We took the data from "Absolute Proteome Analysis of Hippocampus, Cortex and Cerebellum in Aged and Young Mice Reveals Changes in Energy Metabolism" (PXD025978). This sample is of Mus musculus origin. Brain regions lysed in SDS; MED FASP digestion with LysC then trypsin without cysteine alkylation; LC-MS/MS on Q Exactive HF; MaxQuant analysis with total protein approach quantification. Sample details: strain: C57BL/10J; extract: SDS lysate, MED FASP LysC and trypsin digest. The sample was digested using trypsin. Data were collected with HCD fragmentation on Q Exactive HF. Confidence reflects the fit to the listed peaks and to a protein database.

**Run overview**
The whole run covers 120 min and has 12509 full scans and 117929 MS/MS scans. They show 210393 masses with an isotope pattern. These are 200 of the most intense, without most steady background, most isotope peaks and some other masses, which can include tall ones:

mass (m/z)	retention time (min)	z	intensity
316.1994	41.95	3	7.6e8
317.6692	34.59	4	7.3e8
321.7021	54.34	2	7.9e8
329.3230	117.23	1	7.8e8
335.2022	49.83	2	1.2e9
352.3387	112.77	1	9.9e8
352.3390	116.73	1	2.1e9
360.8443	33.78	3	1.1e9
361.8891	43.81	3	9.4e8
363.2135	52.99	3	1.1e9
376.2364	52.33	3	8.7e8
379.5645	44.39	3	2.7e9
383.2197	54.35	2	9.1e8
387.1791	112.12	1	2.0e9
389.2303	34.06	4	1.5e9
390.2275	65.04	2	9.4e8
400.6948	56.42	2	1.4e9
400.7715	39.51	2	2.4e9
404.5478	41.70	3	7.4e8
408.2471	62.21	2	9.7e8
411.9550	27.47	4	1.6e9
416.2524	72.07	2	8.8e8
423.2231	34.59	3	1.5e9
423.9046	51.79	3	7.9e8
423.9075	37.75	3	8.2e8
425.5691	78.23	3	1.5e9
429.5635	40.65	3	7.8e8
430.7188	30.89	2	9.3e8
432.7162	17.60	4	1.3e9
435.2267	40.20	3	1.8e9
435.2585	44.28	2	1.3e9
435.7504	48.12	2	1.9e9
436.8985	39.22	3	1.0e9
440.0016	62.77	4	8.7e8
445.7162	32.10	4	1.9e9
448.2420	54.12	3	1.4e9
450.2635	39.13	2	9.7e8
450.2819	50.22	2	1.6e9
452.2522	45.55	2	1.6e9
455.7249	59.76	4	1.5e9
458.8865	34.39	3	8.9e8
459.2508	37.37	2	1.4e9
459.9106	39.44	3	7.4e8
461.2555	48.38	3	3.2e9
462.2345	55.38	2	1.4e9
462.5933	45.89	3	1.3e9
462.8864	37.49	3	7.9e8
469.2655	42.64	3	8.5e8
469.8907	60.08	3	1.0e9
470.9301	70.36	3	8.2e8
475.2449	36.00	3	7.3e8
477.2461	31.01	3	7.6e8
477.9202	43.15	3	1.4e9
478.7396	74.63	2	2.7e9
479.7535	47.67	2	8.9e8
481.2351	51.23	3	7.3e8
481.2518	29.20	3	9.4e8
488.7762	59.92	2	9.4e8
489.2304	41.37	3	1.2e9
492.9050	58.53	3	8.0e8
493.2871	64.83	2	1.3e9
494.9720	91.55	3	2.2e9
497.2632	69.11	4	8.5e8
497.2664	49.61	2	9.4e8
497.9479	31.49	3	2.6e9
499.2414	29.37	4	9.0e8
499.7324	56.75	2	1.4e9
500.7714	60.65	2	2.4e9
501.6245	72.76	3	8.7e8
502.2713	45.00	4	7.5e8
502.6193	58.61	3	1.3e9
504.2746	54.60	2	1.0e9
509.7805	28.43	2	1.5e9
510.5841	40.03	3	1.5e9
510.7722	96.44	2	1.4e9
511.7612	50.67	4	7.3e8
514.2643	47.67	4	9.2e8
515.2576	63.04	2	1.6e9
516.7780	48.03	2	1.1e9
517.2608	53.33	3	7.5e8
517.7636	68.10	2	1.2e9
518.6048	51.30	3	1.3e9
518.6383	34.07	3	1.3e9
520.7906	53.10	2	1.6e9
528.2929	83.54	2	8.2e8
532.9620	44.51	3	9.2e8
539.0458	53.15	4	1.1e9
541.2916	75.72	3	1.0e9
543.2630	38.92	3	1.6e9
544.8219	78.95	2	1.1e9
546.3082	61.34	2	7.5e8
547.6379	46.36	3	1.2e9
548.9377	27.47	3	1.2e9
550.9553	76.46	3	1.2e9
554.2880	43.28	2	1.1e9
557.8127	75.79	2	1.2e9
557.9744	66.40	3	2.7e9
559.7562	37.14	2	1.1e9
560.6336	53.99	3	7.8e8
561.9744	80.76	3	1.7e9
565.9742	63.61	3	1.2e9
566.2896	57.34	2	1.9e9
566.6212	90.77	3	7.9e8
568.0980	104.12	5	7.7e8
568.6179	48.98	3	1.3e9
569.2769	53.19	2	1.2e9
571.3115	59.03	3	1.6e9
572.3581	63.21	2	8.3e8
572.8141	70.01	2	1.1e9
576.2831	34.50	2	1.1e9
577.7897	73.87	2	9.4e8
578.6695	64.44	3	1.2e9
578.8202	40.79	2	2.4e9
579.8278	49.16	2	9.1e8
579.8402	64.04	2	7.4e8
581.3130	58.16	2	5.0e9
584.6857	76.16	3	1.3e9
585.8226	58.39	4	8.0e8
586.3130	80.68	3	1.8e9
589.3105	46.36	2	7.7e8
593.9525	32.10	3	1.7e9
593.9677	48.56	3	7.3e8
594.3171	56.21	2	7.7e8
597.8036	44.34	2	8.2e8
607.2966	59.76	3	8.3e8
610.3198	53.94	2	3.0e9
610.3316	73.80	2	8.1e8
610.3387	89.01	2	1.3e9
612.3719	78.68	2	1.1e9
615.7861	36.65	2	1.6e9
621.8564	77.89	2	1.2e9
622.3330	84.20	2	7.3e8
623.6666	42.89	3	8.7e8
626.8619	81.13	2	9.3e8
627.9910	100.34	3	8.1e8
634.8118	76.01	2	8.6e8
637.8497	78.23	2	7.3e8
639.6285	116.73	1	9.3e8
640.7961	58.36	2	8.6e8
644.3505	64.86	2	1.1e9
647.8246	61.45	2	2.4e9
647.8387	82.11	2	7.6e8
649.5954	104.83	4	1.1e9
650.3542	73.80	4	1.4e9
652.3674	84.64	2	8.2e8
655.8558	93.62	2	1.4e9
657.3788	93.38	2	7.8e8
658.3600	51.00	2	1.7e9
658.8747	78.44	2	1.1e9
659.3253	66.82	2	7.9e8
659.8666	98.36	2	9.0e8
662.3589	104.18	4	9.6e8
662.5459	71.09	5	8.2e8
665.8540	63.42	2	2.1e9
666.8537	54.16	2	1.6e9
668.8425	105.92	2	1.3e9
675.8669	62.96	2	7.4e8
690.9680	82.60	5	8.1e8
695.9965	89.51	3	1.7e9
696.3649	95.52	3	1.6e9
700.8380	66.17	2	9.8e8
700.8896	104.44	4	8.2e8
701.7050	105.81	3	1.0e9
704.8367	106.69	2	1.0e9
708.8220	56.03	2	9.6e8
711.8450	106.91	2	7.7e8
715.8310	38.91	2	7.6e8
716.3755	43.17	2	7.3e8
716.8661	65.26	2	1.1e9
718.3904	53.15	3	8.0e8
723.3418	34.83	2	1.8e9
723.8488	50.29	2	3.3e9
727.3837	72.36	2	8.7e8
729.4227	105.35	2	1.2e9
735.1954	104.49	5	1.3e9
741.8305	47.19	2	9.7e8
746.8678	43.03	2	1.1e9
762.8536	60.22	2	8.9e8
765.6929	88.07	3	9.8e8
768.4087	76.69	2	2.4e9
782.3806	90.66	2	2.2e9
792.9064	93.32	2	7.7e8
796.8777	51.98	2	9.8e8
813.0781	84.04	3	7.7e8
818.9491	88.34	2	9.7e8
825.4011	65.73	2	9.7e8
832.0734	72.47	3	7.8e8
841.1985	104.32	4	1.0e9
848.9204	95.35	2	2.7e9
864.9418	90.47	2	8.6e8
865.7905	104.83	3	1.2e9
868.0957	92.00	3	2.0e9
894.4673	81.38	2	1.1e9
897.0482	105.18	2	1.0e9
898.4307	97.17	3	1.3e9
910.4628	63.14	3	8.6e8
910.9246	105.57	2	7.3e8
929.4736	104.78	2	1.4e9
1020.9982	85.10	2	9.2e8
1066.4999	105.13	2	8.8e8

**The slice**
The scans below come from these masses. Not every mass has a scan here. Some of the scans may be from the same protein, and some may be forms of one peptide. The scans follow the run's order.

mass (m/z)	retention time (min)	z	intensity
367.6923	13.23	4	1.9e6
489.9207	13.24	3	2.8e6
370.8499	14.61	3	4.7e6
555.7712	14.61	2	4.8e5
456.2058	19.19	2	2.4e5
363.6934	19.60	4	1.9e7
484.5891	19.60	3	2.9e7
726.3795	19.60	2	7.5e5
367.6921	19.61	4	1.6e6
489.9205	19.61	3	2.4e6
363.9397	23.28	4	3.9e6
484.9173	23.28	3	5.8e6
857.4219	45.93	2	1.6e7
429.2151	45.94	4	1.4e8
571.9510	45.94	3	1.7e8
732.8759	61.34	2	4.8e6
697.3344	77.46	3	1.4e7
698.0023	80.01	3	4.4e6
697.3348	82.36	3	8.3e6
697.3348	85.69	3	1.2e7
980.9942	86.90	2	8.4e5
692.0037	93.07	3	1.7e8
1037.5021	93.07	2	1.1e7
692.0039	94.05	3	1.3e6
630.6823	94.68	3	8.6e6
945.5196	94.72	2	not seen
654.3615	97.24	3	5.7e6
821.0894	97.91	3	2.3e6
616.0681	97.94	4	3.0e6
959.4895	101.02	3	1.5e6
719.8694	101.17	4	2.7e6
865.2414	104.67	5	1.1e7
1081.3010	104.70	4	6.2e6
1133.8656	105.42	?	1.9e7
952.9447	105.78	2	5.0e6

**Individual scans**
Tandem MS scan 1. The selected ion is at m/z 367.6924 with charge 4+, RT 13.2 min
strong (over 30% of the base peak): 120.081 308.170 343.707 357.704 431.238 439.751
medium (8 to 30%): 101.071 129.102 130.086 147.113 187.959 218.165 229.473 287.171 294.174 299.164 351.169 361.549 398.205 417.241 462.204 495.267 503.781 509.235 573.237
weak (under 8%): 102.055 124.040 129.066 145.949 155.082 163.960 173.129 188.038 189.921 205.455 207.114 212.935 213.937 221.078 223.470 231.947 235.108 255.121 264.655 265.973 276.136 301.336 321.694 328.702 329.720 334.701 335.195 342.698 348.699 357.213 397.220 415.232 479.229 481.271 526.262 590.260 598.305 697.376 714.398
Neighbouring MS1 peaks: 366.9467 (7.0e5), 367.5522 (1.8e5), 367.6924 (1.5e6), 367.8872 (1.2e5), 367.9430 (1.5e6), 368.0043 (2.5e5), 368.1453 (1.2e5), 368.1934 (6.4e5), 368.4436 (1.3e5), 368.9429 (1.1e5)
Ions assigned:
  147.113 y1+
  351.169 y3+
  479.229 y4+
  264.655 b4++
  308.170 b5++
  714.398 b6+
  357.704 b6++
  431.238 b7++
  495.267 b8++
  129.102 y1-H2O+
  130.086 y1-NH3+
  276.136 y2-H2O+
  287.171 y3-CH4SO+
  415.232 y4-CH4SO+
  462.204 y4-NH3+
  590.260 y5-NH3+
  598.305 b5-NH3+
  299.164 b5-H2O++
  697.376 b6-NH3+
  348.699 b6-H2O++
  101.071 immonium Q
  120.081 immonium F
Proposed peptides:
1) TRRNSVFQQGM(+15.99)K | 0.99
From: Sodium/potassium-transporting ATPase subunit alpha-3 (Atp1a3, Q6PIC6) (or a close relative)

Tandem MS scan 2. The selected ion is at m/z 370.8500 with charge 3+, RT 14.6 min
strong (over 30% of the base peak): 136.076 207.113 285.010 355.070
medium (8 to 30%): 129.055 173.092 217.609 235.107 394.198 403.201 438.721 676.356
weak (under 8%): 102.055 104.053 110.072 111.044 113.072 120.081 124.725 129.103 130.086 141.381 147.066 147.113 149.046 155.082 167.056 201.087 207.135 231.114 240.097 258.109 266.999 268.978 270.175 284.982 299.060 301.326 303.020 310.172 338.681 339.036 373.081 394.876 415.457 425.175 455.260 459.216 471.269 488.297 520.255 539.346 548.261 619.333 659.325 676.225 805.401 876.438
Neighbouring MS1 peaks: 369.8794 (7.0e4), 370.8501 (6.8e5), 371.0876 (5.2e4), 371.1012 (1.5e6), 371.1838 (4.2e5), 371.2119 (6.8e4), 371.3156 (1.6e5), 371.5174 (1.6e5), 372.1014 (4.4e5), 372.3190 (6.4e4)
Ions assigned:
  147.113 y1+
  488.297 y4+
  619.333 y5+
  310.172 y5++
  676.356 y6+
  338.681 y6++
  805.401 y7+
  403.201 y7++
  876.438 y8+
  438.721 y8++
  520.255 y9++
  235.107 b2+
  129.103 y1-H2O+
  130.086 y1-NH3+
  471.269 y4-NH3+
  659.325 y6-NH3+
  394.198 y7-H2O++
  207.113 a2+
  240.097 int(AEG-H2O)
  258.109 int(AEG)
  459.216 int(GMNR)
  102.055 immonium E
  104.053 immonium M
  136.076 immonium Y
Proposed peptides:
1) AYAEGMNRAK | 0.99
From: Citrate synthase, mitochondrial (Cs, Q9CZU6)

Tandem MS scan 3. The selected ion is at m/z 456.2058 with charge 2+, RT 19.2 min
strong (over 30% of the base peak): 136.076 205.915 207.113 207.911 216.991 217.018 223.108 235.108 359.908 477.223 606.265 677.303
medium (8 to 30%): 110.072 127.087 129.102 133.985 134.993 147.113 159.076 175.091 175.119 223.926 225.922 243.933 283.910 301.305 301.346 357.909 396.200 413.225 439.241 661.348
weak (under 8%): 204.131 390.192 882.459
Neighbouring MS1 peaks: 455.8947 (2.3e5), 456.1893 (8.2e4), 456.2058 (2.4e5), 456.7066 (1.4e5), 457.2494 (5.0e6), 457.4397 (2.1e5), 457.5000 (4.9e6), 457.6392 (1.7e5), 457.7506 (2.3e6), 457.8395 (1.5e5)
Relative to scan 2, this peptide measures about 199.13 Da lighter. Shared peaks include scan 2's b2+. Moved by the same mass: that scan's y6+ to 477.223 (y4+ here), y7+ to 606.265 (y5+ here), y8+ to 677.303 (y6+ here).
Ions assigned:
  175.119 y1+
  477.223 y4+
  606.265 y5+
  677.303 y6+
  235.108 b2+
  207.113 a2+
  136.076 immonium Y
Proposed peptides:
1) AYAEGMNR | 0.80
2) none of these | 0.20
From: Citrate synthase, mitochondrial (Cs, Q9CZU6), if the peptide is right

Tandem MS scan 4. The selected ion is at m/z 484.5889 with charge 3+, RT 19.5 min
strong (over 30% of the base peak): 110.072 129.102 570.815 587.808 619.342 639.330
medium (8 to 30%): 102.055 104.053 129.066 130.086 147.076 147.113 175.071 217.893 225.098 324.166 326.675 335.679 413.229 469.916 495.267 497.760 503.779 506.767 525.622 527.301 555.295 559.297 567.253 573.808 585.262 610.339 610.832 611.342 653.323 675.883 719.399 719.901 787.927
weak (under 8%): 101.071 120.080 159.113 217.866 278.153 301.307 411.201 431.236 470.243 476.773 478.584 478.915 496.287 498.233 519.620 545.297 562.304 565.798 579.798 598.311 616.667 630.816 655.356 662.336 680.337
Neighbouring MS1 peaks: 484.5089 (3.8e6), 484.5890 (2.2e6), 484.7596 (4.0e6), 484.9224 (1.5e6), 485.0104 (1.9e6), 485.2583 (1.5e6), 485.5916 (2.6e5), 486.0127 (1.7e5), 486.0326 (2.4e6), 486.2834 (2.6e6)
Relative to scan 1, the neutral mass is about 16.00 Da lighter. Recurring here: that scan's b7++, b8++ and y1+.
Ions assigned:
  147.113 y1+
  278.153 y2+
  431.236 b7++
  495.267 b8++
  559.297 b9++
  587.808 b10++
  653.323 b11++
  129.102 y1-H2O+
  130.086 y1-NH3+
  598.311 b5-NH3+
  478.584 prec-H2O+++
  478.915 prec-NH3+++
  101.071 immonium Q
  104.053 immonium M
  120.080 immonium F
Proposed peptides:
1) TRRNSVFQQGMK | 0.90
From: Sodium/potassium-transporting ATPase subunit alpha-3 (Atp1a3, Q6PIC6) (or a close relative)

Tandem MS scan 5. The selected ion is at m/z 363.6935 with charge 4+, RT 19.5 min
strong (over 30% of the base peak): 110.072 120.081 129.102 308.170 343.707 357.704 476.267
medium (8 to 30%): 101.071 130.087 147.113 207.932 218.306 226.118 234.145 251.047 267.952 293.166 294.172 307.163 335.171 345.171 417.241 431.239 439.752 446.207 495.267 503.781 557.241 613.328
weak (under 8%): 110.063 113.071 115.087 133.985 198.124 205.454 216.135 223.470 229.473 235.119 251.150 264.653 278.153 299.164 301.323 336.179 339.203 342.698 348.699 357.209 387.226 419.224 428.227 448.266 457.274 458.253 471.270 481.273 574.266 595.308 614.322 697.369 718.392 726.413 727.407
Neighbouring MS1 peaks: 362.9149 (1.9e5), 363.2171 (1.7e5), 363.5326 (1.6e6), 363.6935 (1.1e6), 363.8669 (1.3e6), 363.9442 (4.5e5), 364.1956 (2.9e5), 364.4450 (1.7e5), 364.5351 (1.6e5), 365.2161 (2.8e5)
The same neutral mass as scan 4, at another charge and at about the same time. Recurring here: scan 4's b7++, b8++, y1+ and y2+.
Ions assigned:
  147.113 y1+
  278.153 y2+
  335.171 y3+
  264.653 b4++
  308.170 b5++
  357.704 b6++
  431.239 b7++
  495.267 b8++
  129.102 y1-H2O+
  130.087 y1-NH3+
  446.207 y4-NH3+
  574.266 y5-NH3+
  299.164 b5-H2O++
  697.369 b6-NH3+
  348.699 b6-H2O++
  101.071 immonium Q
  120.081 immonium F
Proposed peptides:
1) TRRNSVFQQGMK | 0.99
From: Sodium/potassium-transporting ATPase subunit alpha-3 (Atp1a3, Q6PIC6) (or a close relative)

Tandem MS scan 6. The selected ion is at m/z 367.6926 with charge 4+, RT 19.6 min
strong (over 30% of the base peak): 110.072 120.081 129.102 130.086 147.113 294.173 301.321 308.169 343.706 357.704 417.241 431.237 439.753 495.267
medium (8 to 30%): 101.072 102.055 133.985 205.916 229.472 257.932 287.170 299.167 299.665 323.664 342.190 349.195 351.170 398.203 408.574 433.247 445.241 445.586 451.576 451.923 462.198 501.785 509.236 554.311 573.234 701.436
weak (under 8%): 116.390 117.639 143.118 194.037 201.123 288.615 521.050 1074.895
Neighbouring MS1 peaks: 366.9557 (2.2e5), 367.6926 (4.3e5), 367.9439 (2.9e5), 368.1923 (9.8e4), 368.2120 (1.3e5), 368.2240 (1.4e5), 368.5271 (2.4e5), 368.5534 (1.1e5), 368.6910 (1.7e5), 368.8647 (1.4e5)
The same precursor as scan 1, but 6 min later. The peaks in common include that scan's b5++, b6++, b7++, b8++, y1+ and y3+.
Ions assigned:
  147.113 y1+
  351.170 y3+
  308.169 b5++
  357.704 b6++
  431.237 b7++
  495.267 b8++
  129.102 y1-H2O+
  130.086 y1-NH3+
  287.170 y3-CH4SO+
  462.198 y4-NH3+
  299.167 b5-H2O++
  349.195 b6-NH3++
  101.072 immonium Q
  120.081 immonium F
Proposed peptides:
1) TRRNSVFQQGM(+15.99)K | 0.99
From: Sodium/potassium-transporting ATPase subunit alpha-3 (Atp1a3, Q6PIC6) (or a close relative)

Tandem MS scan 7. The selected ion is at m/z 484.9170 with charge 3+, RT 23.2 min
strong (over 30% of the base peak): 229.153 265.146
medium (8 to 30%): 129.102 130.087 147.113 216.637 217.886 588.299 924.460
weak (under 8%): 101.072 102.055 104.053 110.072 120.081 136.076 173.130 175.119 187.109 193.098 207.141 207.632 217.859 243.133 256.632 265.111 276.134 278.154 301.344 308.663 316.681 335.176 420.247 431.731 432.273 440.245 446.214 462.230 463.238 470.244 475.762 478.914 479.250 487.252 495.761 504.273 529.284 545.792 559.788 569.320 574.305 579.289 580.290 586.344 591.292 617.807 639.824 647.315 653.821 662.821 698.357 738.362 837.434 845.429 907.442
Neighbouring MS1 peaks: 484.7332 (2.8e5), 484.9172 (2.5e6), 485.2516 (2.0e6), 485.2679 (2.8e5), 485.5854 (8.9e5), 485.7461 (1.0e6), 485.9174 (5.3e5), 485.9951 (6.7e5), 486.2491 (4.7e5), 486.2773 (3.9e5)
Against scan 5, this peptide measures about 0.98 Da heavier. Shared peaks include that scan's y1+, y2+ and y3+. Moved by the same mass, divided by the ion's charge: scan 5's b4++ to 265.146, b5++ to 308.663, b7++ to 431.731, b8++ to 495.761.
Ions assigned:
  147.113 y1+
  278.154 y2+
  335.176 y3+
  463.238 y4+
  591.292 y5+
  738.362 y6+
  837.434 y7+
  924.460 y8+
  207.632 b3++
  529.284 b4+
  265.146 b4++
  308.663 b5++
  431.731 b7++
  495.761 b8++
  559.788 b9++
  588.299 b10++
  653.821 b11++
  129.102 y1-H2O+
  130.087 y1-NH3+
  446.214 y4-NH3+
  907.442 y8-NH3+
  256.632 b4-NH3++
  698.357 b6-NH3+
  845.429 b7-NH3+
  487.252 b8-NH3++
  579.289 b10-H2O++
  478.914 prec-H2O+++
  187.109 int(SV)
  276.134 int(FQ)
  101.072 immonium Q
  104.053 immonium M
  120.081 immonium F
  479.250 prec-H2O+++ isotope
Proposed peptides:
1) TRRN(+0.98)SVFQQGMK | 0.99
From: Sodium/potassium-transporting ATPase subunit alpha-3 (Atp1a3, Q6PIC6) (or a close relative)

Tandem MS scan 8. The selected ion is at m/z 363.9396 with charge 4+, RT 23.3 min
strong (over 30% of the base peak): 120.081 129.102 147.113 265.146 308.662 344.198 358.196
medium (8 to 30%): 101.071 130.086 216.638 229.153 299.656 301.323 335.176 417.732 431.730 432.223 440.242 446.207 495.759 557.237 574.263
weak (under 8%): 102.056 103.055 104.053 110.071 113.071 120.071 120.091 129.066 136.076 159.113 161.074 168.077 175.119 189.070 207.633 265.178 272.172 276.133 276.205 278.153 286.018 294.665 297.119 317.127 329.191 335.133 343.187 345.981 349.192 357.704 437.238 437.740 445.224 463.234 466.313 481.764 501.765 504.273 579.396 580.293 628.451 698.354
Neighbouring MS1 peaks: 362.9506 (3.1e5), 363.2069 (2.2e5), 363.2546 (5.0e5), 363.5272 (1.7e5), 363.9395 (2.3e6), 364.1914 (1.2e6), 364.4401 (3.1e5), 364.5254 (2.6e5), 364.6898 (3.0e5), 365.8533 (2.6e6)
Same neutral mass as scan 7, at another charge and at about the same time. Shared peaks include that scan's b4++, b5++, b7++, b8++, y1+, y2+, y3+ and y4+.
Ions assigned:
  147.113 y1+
  278.153 y2+
  335.176 y3+
  463.234 y4+
  207.633 b3++
  265.146 b4++
  308.662 b5++
  358.196 b6++
  431.730 b7++
  495.759 b8++
  129.102 y1-H2O+
  130.086 y1-NH3+
  445.224 y4-H2O+
  446.207 y4-NH3+
  574.263 y5-NH3+
  299.656 b5-H2O++
  698.354 b6-NH3+
  349.192 b6-H2O++
  161.074 int(GM-CO)
  189.070 int(GM)
  276.133 int(FQ)
  317.127 int(QGM)
  101.071 immonium Q
  104.053 immonium M
  120.081 immonium F
Proposed peptides:
1) TRRN(+0.98)SVFQQGMK | 0.98
From: Sodium/potassium-transporting ATPase subunit alpha-3 (Atp1a3, Q6PIC6) (or a close relative)

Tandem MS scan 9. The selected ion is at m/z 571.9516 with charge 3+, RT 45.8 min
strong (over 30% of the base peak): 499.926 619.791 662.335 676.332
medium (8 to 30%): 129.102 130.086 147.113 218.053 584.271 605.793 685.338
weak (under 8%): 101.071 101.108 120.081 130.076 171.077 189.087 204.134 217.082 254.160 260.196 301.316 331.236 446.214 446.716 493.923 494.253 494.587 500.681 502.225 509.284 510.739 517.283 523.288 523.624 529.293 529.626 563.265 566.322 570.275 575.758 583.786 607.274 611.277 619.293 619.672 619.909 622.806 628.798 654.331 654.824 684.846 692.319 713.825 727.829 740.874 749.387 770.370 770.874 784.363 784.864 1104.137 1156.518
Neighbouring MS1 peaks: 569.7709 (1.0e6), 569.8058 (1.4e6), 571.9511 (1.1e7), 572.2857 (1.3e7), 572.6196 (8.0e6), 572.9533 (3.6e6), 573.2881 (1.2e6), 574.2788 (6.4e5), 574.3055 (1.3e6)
Ions assigned:
  147.113 y1+
  260.196 y2+
  331.236 y3+
  622.806 y10++
  749.387 y12++
  499.926 y12+++
  217.082 b2+
  692.319 b11++
  727.829 b12++
  784.363 b13++
  129.102 y1-H2O+
  130.086 y1-NH3+
  740.874 y12-NH3++
  189.087 a2+
  101.071 immonium Q
  101.108 immonium K
  120.081 immonium F
  784.864 b13++ isotope
Proposed peptides:
1) TDPRYSCQREFALK | 0.90
From: Citrate synthase, mitochondrial (Cs, Q9CZU6)

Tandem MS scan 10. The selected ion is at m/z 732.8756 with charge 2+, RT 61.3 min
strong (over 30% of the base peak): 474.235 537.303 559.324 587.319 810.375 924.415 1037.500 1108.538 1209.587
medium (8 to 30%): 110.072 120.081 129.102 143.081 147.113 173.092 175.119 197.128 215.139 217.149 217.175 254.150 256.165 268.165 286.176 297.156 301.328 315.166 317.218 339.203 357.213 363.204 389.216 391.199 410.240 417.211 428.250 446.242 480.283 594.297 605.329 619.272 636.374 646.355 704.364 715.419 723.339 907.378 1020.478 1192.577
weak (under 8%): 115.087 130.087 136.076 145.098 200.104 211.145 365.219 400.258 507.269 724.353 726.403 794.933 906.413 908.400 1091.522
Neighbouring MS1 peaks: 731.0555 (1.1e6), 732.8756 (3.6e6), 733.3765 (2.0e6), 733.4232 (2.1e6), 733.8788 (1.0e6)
Ions assigned:
  175.119 y1+
  507.269 y4+
  594.297 y5+
  723.339 y6+
  810.375 y7+
  924.415 y8+
  1037.500 y9+
  1108.538 y10+
  1209.587 y11+
  143.081 b2+
  256.165 b3+
  357.213 b4+
  428.250 b5+
  906.413 y8-H2O+
  1020.478 y9-NH3+
  1091.522 y10-NH3+
  339.203 b4-H2O+
  410.240 b5-H2O+
  115.087 a2+
  400.258 a5+
  145.098 int(TA-CO)
  173.092 int(TA)
  197.128 int(IT-H2O)
  215.139 int(IT)
  268.165 int(AIT-H2O)
  286.176 int(AIT)
  297.156 int(LNS-H2O)
  315.166 int(LNS)
  120.081 immonium F
Proposed peptides:
1) AAITALNSESNFAR | 0.99
From: Citrate synthase, mitochondrial (Cs, Q9CZU6)

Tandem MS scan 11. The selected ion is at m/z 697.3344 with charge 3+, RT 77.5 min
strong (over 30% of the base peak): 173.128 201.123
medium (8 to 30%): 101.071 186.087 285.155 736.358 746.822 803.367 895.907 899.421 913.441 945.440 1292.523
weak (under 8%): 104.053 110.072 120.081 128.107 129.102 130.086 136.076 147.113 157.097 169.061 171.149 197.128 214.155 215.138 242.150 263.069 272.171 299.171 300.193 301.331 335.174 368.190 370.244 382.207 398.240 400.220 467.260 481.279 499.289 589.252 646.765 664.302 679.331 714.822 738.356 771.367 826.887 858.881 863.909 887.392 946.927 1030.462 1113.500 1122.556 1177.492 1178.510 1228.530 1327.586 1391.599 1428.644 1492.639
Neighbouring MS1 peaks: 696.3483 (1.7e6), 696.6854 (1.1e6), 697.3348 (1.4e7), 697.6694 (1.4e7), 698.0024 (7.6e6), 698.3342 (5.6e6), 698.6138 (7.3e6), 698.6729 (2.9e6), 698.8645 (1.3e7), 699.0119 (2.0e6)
Ions assigned:
  147.113 y1+
  335.174 y3+
  679.331 y6+
  736.358 y7+
  899.421 y8+
  1030.462 y9+
  1177.492 y10+
  589.252 y10++
  1292.523 y11+
  646.765 y11++
  1391.599 y12+
  1492.639 y13+
  746.822 y13++
  803.367 y14++
  895.907 y16++
  945.440 y17++
  201.123 b2+
  300.193 b3+
  129.102 y1-H2O+
  130.086 y1-NH3+
  1113.500 y10-CH4SO+
  1228.530 y11-CH4SO+
  1327.586 y12-CH4SO+
  1428.644 y13-CH4SO+
  714.822 y13-CH4SO++
  771.367 y14-CH4SO++
  858.881 y15-NH3++
  863.909 y16-CH4SO++
  887.392 y16-NH3++
  913.441 y17-CH4SO++
  467.260 b5-H2O+
  173.128 a2+
  157.097 int(VG)
  186.087 int(GQ)
  197.128 int(IT-H2O)
  214.155 int(QI-CO)
  215.138 int(IT)
  242.150 int(QI)
  263.069 int(DM(+15.99))
  285.155 int(VGQ)
  299.171 int(GQI)
  398.240 int(VGQI)
  400.220 int(GQIT)
  101.071 immonium Q
  104.053 immonium M
  136.076 immonium Y
Proposed peptides:
1) TVVGQITVDM(+15.99)MYGGMRGMK | 0.95
From: Citrate synthase, mitochondrial (Cs, Q9CZU6)

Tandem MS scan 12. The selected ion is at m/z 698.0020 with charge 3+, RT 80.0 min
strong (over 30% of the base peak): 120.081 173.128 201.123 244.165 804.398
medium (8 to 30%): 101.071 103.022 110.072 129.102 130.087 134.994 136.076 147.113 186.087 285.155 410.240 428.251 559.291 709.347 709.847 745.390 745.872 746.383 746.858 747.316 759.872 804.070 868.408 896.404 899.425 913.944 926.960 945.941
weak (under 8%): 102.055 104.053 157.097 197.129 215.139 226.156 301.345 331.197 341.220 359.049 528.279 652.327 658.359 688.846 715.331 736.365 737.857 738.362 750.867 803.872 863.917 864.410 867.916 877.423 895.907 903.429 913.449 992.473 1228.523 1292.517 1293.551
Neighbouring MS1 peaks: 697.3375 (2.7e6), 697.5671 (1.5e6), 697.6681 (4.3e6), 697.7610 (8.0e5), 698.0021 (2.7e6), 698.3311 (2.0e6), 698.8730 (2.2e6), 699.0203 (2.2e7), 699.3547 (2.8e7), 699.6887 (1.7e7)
Ions assigned:
  147.113 y1+
  736.365 y7+
  899.425 y8+
  1292.517 y11+
  895.907 y16++
  201.123 b2+
  129.102 y1-H2O+
  130.087 y1-NH3+
  1228.523 y11-CH4SO+
  173.128 a2+
  285.155 int(VGQ)
  101.071 immonium Q
  104.053 immonium M
  136.076 immonium Y
  896.404 y16++ isotope
Proposed peptides:
1) TVVGQITVDMM(+15.99)YGGMRGMK selected as M+2 | 0.50
2) TVVGQITVDM(+15.99)MYGGMRGMK selected as M+2 | 0.30
3) none of these | 0.20
From: Citrate synthase, mitochondrial (Cs, Q9CZU6)

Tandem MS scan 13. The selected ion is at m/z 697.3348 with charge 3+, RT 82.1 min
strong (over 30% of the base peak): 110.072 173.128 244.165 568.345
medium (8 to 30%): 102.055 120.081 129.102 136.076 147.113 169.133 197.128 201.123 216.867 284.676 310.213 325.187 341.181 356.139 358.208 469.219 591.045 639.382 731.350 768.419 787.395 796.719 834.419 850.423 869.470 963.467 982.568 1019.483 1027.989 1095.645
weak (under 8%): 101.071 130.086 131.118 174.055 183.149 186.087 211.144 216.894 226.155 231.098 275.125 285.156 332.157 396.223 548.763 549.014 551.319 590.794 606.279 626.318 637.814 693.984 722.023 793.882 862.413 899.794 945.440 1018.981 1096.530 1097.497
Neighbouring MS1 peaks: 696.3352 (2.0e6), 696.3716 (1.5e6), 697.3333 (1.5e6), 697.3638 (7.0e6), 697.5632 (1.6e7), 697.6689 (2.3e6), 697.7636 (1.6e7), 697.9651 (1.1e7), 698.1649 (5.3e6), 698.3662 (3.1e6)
Ions assigned:
  147.113 y1+
  945.440 y17++
  201.123 b2+
  129.102 y1-H2O+
  130.086 y1-NH3+
  173.128 a2+
  101.071 immonium Q
  136.076 immonium Y
Proposed peptides:
1) TVVGQITVDMM(+15.99)YGGMRGMK | 0.25
2) TVVGQITVDM(+15.99)MYGGMRGMK | 0.20
3) TVVGQITVDMMYGGM(+15.99)RGMK | 0.10
4) TVVGQITVDMMYGGMRGM(+15.99)K | 0.05
5) none of these | 0.40
From: Citrate synthase, mitochondrial (Cs, Q9CZU6), if the peptide is right

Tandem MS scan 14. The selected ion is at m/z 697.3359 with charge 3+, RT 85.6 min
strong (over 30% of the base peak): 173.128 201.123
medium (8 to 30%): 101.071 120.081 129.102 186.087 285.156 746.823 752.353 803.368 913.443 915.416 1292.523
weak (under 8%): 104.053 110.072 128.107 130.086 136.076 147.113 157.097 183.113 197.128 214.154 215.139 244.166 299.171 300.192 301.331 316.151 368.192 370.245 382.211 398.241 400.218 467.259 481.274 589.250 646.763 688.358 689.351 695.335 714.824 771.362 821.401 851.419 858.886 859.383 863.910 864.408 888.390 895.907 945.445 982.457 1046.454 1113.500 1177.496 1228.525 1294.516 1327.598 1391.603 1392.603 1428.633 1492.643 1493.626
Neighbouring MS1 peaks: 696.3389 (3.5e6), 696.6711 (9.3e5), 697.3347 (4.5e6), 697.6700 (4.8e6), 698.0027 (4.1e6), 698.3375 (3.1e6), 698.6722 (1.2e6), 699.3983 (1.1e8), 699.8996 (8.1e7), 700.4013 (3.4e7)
The same precursor as scan 11, but 8 min later. A modification may sit on another residue here, which would move the fragments between the two sites. Recurring here: that scan's y11+, y11++, y12+, y13+, y13++, y14++, y16++ and y17++.
Ions assigned:
  147.113 y1+
  695.335 y6+
  752.353 y7+
  915.416 y8+
  1046.454 y9+
  1177.496 y10+
  589.250 y10++
  1292.523 y11+
  646.763 y11++
  1391.603 y12+
  1492.643 y13+
  746.823 y13++
  803.368 y14++
  895.907 y16++
  945.445 y17++
  201.123 b2+
  300.192 b3+
  129.102 y1-H2O+
  130.086 y1-NH3+
  688.358 y7-CH4SO+
  851.419 y8-CH4SO+
  982.457 y9-CH4SO+
  1113.500 y10-CH4SO+
  1228.525 y11-CH4SO+
  1327.598 y12-CH4SO+
  1428.633 y13-CH4SO+
  714.824 y13-CH4SO++
  771.362 y14-CH4SO++
  858.886 y15-NH3++
  863.910 y16-CH4SO++
  913.443 y17-CH4SO++
  183.113 b2-H2O+
  467.259 b5-H2O+
  173.128 a2+
  157.097 int(VG)
  186.087 int(GQ)
  197.128 int(IT-H2O)
  215.139 int(IT)
  285.156 int(VGQ)
  299.171 int(GQI)
  316.151 int(TVD)
  398.241 int(VGQI)
  400.218 int(GQIT)
  101.071 immonium Q
  104.053 immonium M
  136.076 immonium Y
  859.383 y15-NH3++ isotope
  864.408 y16-CH4SO++ isotope
  1392.603 y12+ isotope
Proposed peptides:
1) TVVGQITVDMMYGGM(+15.99)RGMK | 0.60
2) TVVGQITVDMMYGGMRGM(+15.99)K | 0.40
From: Citrate synthase, mitochondrial (Cs, Q9CZU6)

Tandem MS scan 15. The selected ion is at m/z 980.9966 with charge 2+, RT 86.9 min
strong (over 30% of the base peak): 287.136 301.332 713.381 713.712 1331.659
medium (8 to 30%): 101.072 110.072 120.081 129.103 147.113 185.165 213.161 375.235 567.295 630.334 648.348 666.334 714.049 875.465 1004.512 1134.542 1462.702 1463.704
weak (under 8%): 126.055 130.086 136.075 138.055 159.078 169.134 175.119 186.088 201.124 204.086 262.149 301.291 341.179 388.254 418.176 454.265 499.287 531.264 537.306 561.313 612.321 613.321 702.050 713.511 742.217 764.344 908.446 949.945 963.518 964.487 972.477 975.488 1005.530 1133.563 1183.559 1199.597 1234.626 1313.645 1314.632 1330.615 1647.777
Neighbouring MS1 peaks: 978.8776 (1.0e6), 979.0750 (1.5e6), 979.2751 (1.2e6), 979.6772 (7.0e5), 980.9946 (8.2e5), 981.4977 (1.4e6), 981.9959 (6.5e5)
Ions assigned:
  175.119 y1+
  262.149 y2+
  375.235 y3+
  561.313 y4+
  648.348 y5+
  875.465 y7+
  1004.512 y8+
  1133.563 y9+
  1234.626 y10+
  1331.659 y11+
  666.334 y11++
  1462.702 y12+
  1647.777 y14+
  213.161 b2+
  499.287 b5+
  630.334 b6+
  1313.645 b12+
  1314.632 y11-NH3+
  612.321 b6-H2O+
  185.165 a2+
  972.477 prec-NH3++
  287.136 int(TGQ)
  418.176 int(TGQM)
  101.072 immonium Q
  1463.704 y12+ isotope
Proposed peptides:
1) LVTGQMPTEEQVSWLSR | 0.99
From: Citrate synthase, mitochondrial (Cs, Q9CZU6)

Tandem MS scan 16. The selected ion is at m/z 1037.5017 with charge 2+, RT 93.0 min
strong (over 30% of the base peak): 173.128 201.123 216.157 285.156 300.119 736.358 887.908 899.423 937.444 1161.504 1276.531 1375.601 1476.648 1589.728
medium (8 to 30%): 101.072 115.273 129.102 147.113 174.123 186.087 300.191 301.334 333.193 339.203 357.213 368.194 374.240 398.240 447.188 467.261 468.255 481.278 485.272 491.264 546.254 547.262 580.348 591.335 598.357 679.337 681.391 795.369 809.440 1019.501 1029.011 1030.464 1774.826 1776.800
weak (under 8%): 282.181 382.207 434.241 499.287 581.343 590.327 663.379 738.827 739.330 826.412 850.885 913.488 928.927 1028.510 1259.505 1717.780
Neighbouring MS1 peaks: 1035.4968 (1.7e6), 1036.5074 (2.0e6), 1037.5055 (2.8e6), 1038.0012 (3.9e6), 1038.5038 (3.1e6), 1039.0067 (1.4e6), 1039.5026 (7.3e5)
Compared with scan 11, this peptide measures about 15.99 Da lighter. The peaks in common include scan 11's b2+, b3+, y1+, y6+, y7+, y8+ and y9+. Moved by the same mass, divided by the ion's charge: that scan's y10+ to 1161.504, y11+ to 1276.531, y12+ to 1375.601, y13+ to 1476.648, y13++ to 738.827.
Ions assigned:
  147.113 y1+
  679.337 y6+
  736.358 y7+
  899.423 y8+
  1030.464 y9+
  1161.504 y10+
  1276.531 y11+
  1375.601 y12+
  1476.648 y13+
  738.827 y13++
  1589.728 y14+
  795.369 y14++
  1717.780 y15+
  1774.826 y16+
  887.908 y16++
  937.444 y17++
  201.123 b2+
  300.191 b3+
  357.213 b4+
  485.272 b5+
  598.357 b6+
  129.102 y1-H2O+
  1259.505 y11-NH3+
  850.885 y15-NH3++
  928.927 y17-NH3++
  282.181 b3-H2O+
  339.203 b4-H2O+
  467.261 b5-H2O+
  580.348 b6-H2O+
  681.391 b7-H2O+
  173.128 a2+
  186.087 int(GQ)
  285.156 int(VGQ)
  398.240 int(VGQI)
  447.188 int(TVDM)
  101.072 immonium Q
  739.330 y13++ isotope
Proposed peptides:
1) TVVGQITVDMMYGGMRGMK | 0.99
From: Citrate synthase, mitochondrial (Cs, Q9CZU6)

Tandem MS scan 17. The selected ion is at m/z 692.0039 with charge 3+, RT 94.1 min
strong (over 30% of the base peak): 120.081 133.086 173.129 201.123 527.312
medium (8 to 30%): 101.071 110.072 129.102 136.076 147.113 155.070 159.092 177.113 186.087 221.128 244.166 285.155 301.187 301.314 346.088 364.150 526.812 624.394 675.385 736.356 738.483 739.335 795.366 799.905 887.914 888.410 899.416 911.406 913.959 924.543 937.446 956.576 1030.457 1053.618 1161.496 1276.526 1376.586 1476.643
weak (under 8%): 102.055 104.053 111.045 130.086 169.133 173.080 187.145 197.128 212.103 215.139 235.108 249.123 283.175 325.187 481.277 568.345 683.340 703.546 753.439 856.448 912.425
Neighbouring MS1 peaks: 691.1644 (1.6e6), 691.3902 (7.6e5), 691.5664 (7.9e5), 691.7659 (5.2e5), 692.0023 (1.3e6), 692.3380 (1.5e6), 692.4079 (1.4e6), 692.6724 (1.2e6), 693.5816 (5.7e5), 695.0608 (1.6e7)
Same neutral mass as scan 16, in a different charge state. Recurring here: that scan's y8+, y9+, y10+, y11+, y13+, y14++, y16++ and y17++.
Ions assigned:
  147.113 y1+
  736.356 y7+
  899.416 y8+
  1030.457 y9+
  1161.496 y10+
  1276.526 y11+
  1476.643 y13+
  795.366 y14++
  887.914 y16++
  937.446 y17++
  201.123 b2+
  129.102 y1-H2O+
  130.086 y1-NH3+
  173.129 a2+
  285.155 int(VGQ)
  101.071 immonium Q
  104.053 immonium M
  136.076 immonium Y
  888.410 y16++ isotope
Proposed peptides:
1) TVVGQITVDMMYGGMRGMK | 0.99
From: Citrate synthase, mitochondrial (Cs, Q9CZU6)

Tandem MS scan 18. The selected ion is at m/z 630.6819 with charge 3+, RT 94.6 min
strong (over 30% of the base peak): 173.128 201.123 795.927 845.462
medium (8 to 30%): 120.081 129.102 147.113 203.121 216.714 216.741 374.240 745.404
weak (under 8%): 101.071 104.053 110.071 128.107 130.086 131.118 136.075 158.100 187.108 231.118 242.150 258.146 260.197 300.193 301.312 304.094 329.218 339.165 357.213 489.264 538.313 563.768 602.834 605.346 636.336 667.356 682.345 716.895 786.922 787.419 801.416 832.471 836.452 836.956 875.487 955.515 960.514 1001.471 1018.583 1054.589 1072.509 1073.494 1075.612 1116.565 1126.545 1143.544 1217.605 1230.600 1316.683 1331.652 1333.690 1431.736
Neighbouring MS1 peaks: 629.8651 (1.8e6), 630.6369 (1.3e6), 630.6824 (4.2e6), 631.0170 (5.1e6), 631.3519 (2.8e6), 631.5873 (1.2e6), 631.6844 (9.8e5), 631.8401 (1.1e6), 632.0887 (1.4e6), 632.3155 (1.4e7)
Ions assigned:
  147.113 y1+
  260.197 y2+
  374.240 y3+
  489.264 y4+
  636.336 y5+
  1075.612 y9+
  538.313 y9++
  602.834 y10++
  1333.690 y11+
  667.356 y11++
  716.895 y12++
  745.404 y13++
  795.927 y14++
  845.462 y15++
  201.123 b2+
  300.193 b3+
  129.102 y1-H2O+
  130.086 y1-NH3+
  357.213 y3-NH3+
  1316.683 y11-NH3+
  786.922 y14-H2O++
  787.419 y14-NH3++
  836.452 y15-H2O++
  836.956 y15-NH3++
  173.128 a2+
  258.146 int(VTG)
  120.081 immonium F
Proposed peptides:
1) SIVTGVEEGRLIFDNLK | 0.99
From: Sodium/potassium-transporting ATPase subunit alpha-3 (Atp1a3, Q6PIC6) (or a close relative)

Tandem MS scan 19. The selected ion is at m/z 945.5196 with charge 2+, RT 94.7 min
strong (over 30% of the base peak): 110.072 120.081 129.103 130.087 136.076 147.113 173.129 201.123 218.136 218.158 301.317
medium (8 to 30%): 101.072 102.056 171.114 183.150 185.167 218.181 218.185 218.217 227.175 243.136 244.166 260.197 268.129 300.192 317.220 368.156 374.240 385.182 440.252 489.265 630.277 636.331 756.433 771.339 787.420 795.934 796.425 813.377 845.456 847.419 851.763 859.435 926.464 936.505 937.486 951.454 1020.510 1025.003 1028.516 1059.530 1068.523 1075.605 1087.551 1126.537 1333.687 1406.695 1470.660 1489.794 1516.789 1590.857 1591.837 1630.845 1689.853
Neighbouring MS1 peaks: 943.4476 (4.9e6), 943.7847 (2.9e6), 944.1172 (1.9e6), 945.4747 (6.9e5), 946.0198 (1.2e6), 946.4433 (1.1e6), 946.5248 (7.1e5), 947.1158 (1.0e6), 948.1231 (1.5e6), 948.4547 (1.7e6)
The same neutral mass as scan 18, at another charge and at about the same time. The peaks in common include that scan's y2+, y3+, y4+, y5+, y9+, y11+, y14++ and y15++.
Ions assigned:
  147.113 y1+
  260.197 y2+
  374.240 y3+
  489.265 y4+
  636.331 y5+
  1075.605 y9+
  1333.687 y11+
  1489.794 y13+
  1590.857 y14+
  795.934 y14++
  845.456 y15++
  201.123 b2+
  300.192 b3+
  1516.789 b14+
  1630.845 b15+
  129.103 y1-H2O+
  130.087 y1-NH3+
  787.420 y14-NH3++
  440.252 b5-H2O+
  173.129 a2+
  936.505 prec-H2O++
  102.056 immonium E
  120.081 immonium F
Proposed peptides:
1) SIVTGVEEGRLIFDNLK | 0.99
From: Sodium/potassium-transporting ATPase subunit alpha-3 (Atp1a3, Q6PIC6) (or a close relative)

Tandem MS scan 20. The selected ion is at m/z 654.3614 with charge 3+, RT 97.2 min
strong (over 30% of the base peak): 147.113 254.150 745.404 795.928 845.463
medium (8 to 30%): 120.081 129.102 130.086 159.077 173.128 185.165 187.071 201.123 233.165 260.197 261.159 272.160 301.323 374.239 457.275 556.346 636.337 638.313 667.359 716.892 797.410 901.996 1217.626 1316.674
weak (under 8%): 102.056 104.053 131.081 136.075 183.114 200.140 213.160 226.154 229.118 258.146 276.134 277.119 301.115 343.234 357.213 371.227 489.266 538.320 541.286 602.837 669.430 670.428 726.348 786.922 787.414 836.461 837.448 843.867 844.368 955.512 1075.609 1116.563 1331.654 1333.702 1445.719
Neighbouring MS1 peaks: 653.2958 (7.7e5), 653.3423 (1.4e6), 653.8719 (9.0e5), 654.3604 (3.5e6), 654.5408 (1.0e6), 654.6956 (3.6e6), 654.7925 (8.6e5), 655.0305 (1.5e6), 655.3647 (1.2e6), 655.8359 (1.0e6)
Relative to scan 19, the neutral mass is about 71.04 Da heavier. Recurring here: that scan's y1+, y2+, y3+, y4+, y5+, y11+, y14++ and y15++. Moved by the same mass: scan 19's b2+ to 272.160 (b3+ here), b3+ to 371.227 (b4+ here).
Ions assigned:
  147.113 y1+
  260.197 y2+
  374.239 y3+
  489.266 y4+
  636.337 y5+
  538.320 y9++
  602.837 y10++
  1333.702 y11+
  667.359 y11++
  716.892 y12++
  745.404 y13++
  795.928 y14++
  845.463 y15++
  901.996 y16++
  159.077 b2+
  272.160 b3+
  371.227 b4+
  129.102 y1-H2O+
  130.086 y1-NH3+
  357.213 y3-NH3+
  1316.674 y11-NH3+
  786.922 y14-H2O++
  787.414 y14-NH3++
  836.461 y15-H2O++
  254.150 b3-H2O+
  541.286 b11-H2O++
  131.081 a2+
  343.234 a4+
  173.128 int(SI-CO)
  183.114 int(SI-H2O)
  185.165 int(IV-CO)
  187.071 int(EG)
  201.123 int(SI)
  213.160 int(IV)
  229.118 int(VE)
  233.165 int(IF-CO)
  258.146 int(VTG)
  261.159 int(IF)
  102.056 immonium E
  120.081 immonium F
Proposed peptides:
1) ASIVTGVEEGRLIFDNLK | 0.99
From: Sodium/potassium-transporting ATPase subunit alpha-3 (Atp1a3, Q6PIC6) (or a close relative)

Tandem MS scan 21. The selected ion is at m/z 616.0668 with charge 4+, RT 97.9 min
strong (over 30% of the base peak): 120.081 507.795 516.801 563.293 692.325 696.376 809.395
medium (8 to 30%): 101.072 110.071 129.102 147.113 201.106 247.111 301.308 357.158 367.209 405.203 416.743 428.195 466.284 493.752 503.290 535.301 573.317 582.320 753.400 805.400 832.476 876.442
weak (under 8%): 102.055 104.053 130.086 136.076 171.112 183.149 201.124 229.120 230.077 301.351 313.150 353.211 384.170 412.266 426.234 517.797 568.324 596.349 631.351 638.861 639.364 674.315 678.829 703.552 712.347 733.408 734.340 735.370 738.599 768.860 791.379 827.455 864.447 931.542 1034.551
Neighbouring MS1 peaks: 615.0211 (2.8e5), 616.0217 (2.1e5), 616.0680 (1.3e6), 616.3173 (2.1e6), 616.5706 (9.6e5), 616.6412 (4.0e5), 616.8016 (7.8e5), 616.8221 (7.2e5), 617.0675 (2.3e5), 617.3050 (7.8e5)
Ions assigned:
  247.111 y2+
  384.170 y3+
  712.347 y6+
  809.395 y7+
  405.203 y7++
  412.266 b4+
  596.349 b6+
  733.408 b7+
  367.209 b7++
  832.476 b8+
  416.743 b8++
  931.542 b9+
  466.284 b9++
  516.801 b10++
  582.320 b11++
  638.861 b12++
  696.376 b13++
  753.400 b14++
  791.379 y7-H2O+
  507.795 b10-H2O++
  573.317 b11-H2O++
  201.124 int(VT)
  229.120 int(LD)
  230.077 int(DN)
  313.150 int(PTN)
  426.234 int(PTNL)
  563.293 int(PTNLH)
  104.053 immonium M
  110.071 immonium H
  120.081 immonium F
  639.364 b12++ isotope
Proposed peptides:
1) RAALPSHVVTMLDNFPTNLHPM | 0.99
From: Citrate synthase, mitochondrial (Cs, Q9CZU6)

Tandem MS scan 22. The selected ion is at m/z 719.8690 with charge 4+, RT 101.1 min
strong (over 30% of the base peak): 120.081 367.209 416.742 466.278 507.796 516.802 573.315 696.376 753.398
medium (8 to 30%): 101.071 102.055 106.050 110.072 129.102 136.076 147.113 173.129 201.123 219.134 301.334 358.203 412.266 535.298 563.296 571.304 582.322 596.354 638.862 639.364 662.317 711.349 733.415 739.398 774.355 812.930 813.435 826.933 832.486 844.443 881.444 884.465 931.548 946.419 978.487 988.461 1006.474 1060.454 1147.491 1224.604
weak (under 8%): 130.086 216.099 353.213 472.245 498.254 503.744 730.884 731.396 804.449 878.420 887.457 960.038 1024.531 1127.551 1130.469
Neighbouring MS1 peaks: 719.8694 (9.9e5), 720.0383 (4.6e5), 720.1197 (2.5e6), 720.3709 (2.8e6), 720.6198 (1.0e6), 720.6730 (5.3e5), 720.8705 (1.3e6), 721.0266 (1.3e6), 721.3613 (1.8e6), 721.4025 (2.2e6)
Relative to scan 21, the neutral mass is about 415.21 Da heavier. Recurring here: scan 21's b8++, b9+, b9++, b10++, b11++, b12++, b13++ and b14++. Shifted by that mass: scan 21's y2+ to 662.317 (y6+ here), y6+ to 1127.551 (y10+ here), y7+ to 1224.604 (y11+ here).
Ions assigned:
  106.050 y1+
  219.134 y2+
  662.317 y6+
  1127.551 y10+
  1224.604 y11+
  412.266 b4+
  596.354 b6+
  733.415 b7+
  367.209 b7++
  832.486 b8+
  416.742 b8++
  931.548 b9+
  466.278 b9++
  516.802 b10++
  582.322 b11++
  638.862 b12++
  696.376 b13++
  753.398 b14++
  826.933 b15++
  201.123 y2-H2O+
  358.203 b7-H2O++
  507.796 b10-H2O++
  573.315 b11-H2O++
  216.099 int(TN)
  563.296 int(PTNLH)
  101.071 immonium Q
  110.072 immonium H
  120.081 immonium F
  639.364 b12++ isotope
Proposed peptides:
1) RAALPSHVVTMLDNFPTNLHPMSQLS | 0.99
From: Citrate synthase, mitochondrial (Cs, Q9CZU6)

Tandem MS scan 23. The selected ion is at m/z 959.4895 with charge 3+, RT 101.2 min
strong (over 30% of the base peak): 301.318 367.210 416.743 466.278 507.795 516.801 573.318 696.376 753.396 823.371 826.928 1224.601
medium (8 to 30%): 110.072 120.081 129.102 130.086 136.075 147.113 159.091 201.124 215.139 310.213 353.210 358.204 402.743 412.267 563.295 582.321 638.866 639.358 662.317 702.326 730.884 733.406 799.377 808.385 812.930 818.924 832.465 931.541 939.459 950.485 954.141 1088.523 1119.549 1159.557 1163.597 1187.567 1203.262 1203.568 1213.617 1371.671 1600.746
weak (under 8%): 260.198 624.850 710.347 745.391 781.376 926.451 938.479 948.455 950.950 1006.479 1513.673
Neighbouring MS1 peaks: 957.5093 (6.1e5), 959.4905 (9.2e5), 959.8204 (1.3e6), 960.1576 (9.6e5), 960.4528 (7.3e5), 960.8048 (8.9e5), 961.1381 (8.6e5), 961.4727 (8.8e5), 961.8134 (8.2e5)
The same neutral mass as scan 22, at another charge and at about the same time. The peaks in common include that scan's b10++, b11++, b12++, b13++, b14++, b15++, y6+ and y11+.
Ions assigned:
  662.317 y6+
  799.377 y7+
  1224.601 y11+
  1371.671 y12+
  1600.746 y14+
  412.267 b4+
  733.406 b7+
  367.210 b7++
  416.743 b8++
  931.541 b9+
  466.278 b9++
  516.801 b10++
  582.321 b11++
  638.866 b12++
  696.376 b13++
  753.396 b14++
  826.928 b15++
  201.124 y2-H2O+
  781.376 y7-H2O+
  358.204 b7-H2O++
  507.795 b10-H2O++
  573.318 b11-H2O++
  1213.617 b22-NH3++
  563.295 int(PTNLH)
  110.072 immonium H
  120.081 immonium F
Proposed peptides:
1) RAALPSHVVTMLDNFPTNLHPMSQLS | 0.90
From: Citrate synthase, mitochondrial (Cs, Q9CZU6)

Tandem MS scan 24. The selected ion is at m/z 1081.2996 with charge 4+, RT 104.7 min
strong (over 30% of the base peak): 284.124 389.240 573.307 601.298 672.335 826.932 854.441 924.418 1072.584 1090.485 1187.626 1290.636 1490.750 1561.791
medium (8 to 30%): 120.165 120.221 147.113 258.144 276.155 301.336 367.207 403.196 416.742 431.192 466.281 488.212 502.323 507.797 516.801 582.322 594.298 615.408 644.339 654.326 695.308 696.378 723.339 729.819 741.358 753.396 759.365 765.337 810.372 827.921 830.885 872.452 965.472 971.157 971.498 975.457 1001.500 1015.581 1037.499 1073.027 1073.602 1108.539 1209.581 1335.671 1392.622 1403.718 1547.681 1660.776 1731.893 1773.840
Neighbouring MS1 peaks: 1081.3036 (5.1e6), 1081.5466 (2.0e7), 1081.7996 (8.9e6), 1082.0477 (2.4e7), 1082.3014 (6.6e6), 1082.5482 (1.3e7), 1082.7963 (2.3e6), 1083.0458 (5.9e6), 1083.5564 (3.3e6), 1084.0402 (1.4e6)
Compared with scan 22, the neutral mass is about 1445.72 Da heavier. Shared peaks include that scan's b7++, b8++, b9++, b10++, b11++, b13++, b14++ and b15++.
Ions assigned:
  594.298 y5+
  723.339 y6+
  810.372 y7+
  924.418 y8+
  1037.499 y9+
  1108.539 y10+
  1209.581 y11+
  1335.671 y25++
  367.207 b7++
  416.742 b8++
  466.281 b9++
  516.801 b10++
  582.322 b11++
  696.378 b13++
  753.396 b14++
  826.932 b15++
  1015.581 b10-NH3+
  507.797 b10-H2O++
  573.307 b11-H2O++
  1731.893 b16-H2O+
Proposed peptides:
1) RAALPSHVVTMLDNFPTNLHPMSQLSAAITALNSESNFAR | 0.90
From: Citrate synthase, mitochondrial (Cs, Q9CZU6)

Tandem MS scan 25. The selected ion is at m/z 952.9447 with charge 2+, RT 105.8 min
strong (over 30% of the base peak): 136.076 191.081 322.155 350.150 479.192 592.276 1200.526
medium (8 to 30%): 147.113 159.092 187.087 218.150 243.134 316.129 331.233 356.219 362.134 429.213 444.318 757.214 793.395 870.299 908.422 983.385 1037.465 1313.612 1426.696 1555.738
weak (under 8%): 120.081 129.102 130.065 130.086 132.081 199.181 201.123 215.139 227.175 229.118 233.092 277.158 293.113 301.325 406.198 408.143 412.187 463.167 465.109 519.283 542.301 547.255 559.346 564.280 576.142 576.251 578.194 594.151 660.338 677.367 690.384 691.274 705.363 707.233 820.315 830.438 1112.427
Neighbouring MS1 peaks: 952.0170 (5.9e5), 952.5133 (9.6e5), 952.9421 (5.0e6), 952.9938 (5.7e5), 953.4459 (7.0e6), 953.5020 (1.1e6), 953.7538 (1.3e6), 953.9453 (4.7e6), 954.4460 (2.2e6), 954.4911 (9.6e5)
Ions assigned:
  147.113 y1+
  218.150 y2+
  331.233 y3+
  444.318 y4+
  559.346 y5+
  690.384 y6+
  793.395 y7+
  908.422 y8+
  1037.465 y9+
  1200.526 y10+
  1313.612 y11+
  1426.696 y12+
  1555.738 y13+
  350.150 b2+
  479.192 b3+
  592.276 b4+
  705.363 b5+
  129.102 y1-H2O+
  130.086 y1-NH3+
  201.123 y2-NH3+
  322.155 a2+
  564.280 a4+
  677.367 a5+
  199.181 int(LI-CO)
  215.139 int(EL-CO)
  227.175 int(LI)
  229.118 int(DL)
  243.134 int(EL)
  293.113 int(YE)
  316.129 int(WE)
  356.219 int(ELI)
  406.198 int(IYE)
  408.143 int(YED)
  429.213 int(WEL)
  463.167 int(CMDL)
  465.109 int(DCMD)
  519.283 int(ELIY)
  542.301 int(WELI)
  136.076 immonium Y
  159.092 immonium W
Proposed peptides:
1) YWELIYEDCMDLIAK | 0.99
From: Citrate synthase, mitochondrial (Cs, Q9CZU6)

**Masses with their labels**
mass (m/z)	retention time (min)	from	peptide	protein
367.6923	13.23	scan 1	TRRNSVFQQGM(+15.99)K	Atp1a3 (or a close relative)
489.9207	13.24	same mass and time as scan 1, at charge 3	TRRNSVFQQGM(+15.99)K	Atp1a3 (or a close relative)
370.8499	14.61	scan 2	AYAEGMNRAK	Cs
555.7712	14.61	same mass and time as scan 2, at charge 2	AYAEGMNRAK	Cs
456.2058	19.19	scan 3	AYAEGMNR (uncertain)	Cs, if the peptide is right
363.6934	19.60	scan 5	TRRNSVFQQGMK	Atp1a3 (or a close relative)
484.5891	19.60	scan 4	TRRNSVFQQGMK	Atp1a3 (or a close relative)
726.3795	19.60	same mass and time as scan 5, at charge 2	TRRNSVFQQGMK	Atp1a3 (or a close relative)
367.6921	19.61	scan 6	TRRNSVFQQGM(+15.99)K	Atp1a3 (or a close relative)
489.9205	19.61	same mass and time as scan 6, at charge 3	TRRNSVFQQGM(+15.99)K	Atp1a3 (or a close relative)
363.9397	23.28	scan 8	TRRN(+0.98)SVFQQGMK	Atp1a3 (or a close relative)
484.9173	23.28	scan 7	TRRN(+0.98)SVFQQGMK	Atp1a3 (or a close relative)
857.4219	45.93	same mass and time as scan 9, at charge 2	TDPRYSCQREFALK	Cs
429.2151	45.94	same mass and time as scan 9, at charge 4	TDPRYSCQREFALK	Cs
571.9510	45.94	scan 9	TDPRYSCQREFALK	Cs
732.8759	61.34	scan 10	AAITALNSESNFAR	Cs
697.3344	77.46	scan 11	TVVGQITVDM(+15.99)MYGGMRGMK	Cs
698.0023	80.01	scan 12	TVVGQITVDMM(+15.99)YGGMRGMK selected as M+2 (site uncertain)	Cs
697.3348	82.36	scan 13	TVVGQITVDMM(+15.99)YGGMRGMK (only a guess)	Cs, if the peptide is right
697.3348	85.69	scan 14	TVVGQITVDMMYGGM(+15.99)RGMK (site uncertain)	Cs
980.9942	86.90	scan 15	LVTGQMPTEEQVSWLSR	Cs
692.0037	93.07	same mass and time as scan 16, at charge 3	TVVGQITVDMMYGGMRGMK	Cs
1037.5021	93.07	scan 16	TVVGQITVDMMYGGMRGMK	Cs
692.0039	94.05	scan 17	TVVGQITVDMMYGGMRGMK	Cs
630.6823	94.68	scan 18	SIVTGVEEGRLIFDNLK	Atp1a3 (or a close relative)
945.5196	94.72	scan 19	SIVTGVEEGRLIFDNLK	Atp1a3 (or a close relative)
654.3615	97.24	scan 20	ASIVTGVEEGRLIFDNLK	Atp1a3 (or a close relative)
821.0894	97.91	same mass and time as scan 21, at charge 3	RAALPSHVVTMLDNFPTNLHPM	Cs
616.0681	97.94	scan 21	RAALPSHVVTMLDNFPTNLHPM	Cs
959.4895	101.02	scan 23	RAALPSHVVTMLDNFPTNLHPMSQLS	Cs
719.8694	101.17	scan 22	RAALPSHVVTMLDNFPTNLHPMSQLS	Cs
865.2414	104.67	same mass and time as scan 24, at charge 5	RAALPSHVVTMLDNFPTNLHPMSQLSAAITALNSESNFAR	Cs
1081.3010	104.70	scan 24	RAALPSHVVTMLDNFPTNLHPMSQLSAAITALNSESNFAR	Cs
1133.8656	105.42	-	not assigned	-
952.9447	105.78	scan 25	YWELIYEDCMDLIAK	Cs

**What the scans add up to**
- Scans 1, 4, 5, 6, 7, 8, 18, 19 and 20: 3 peptides of Sodium/potassium-transporting ATPase subunit alpha-3 (Atp1a3, Q6PIC6). These scans cover residues 746-763 and 929-940 of its 1013 residues. Each could also come from a close relative.
- Scans 2, 9, 10, 11, 12, 14, 15, 16, 17, 21, 22, 23, 24 and 25: 9 peptides of Citrate synthase, mitochondrial (Cs, Q9CZU6). These scans cover residues 58-76, 123-139, 144-208 and 353-366 of its 464 residues. Scans 3 and 13 may belong here too.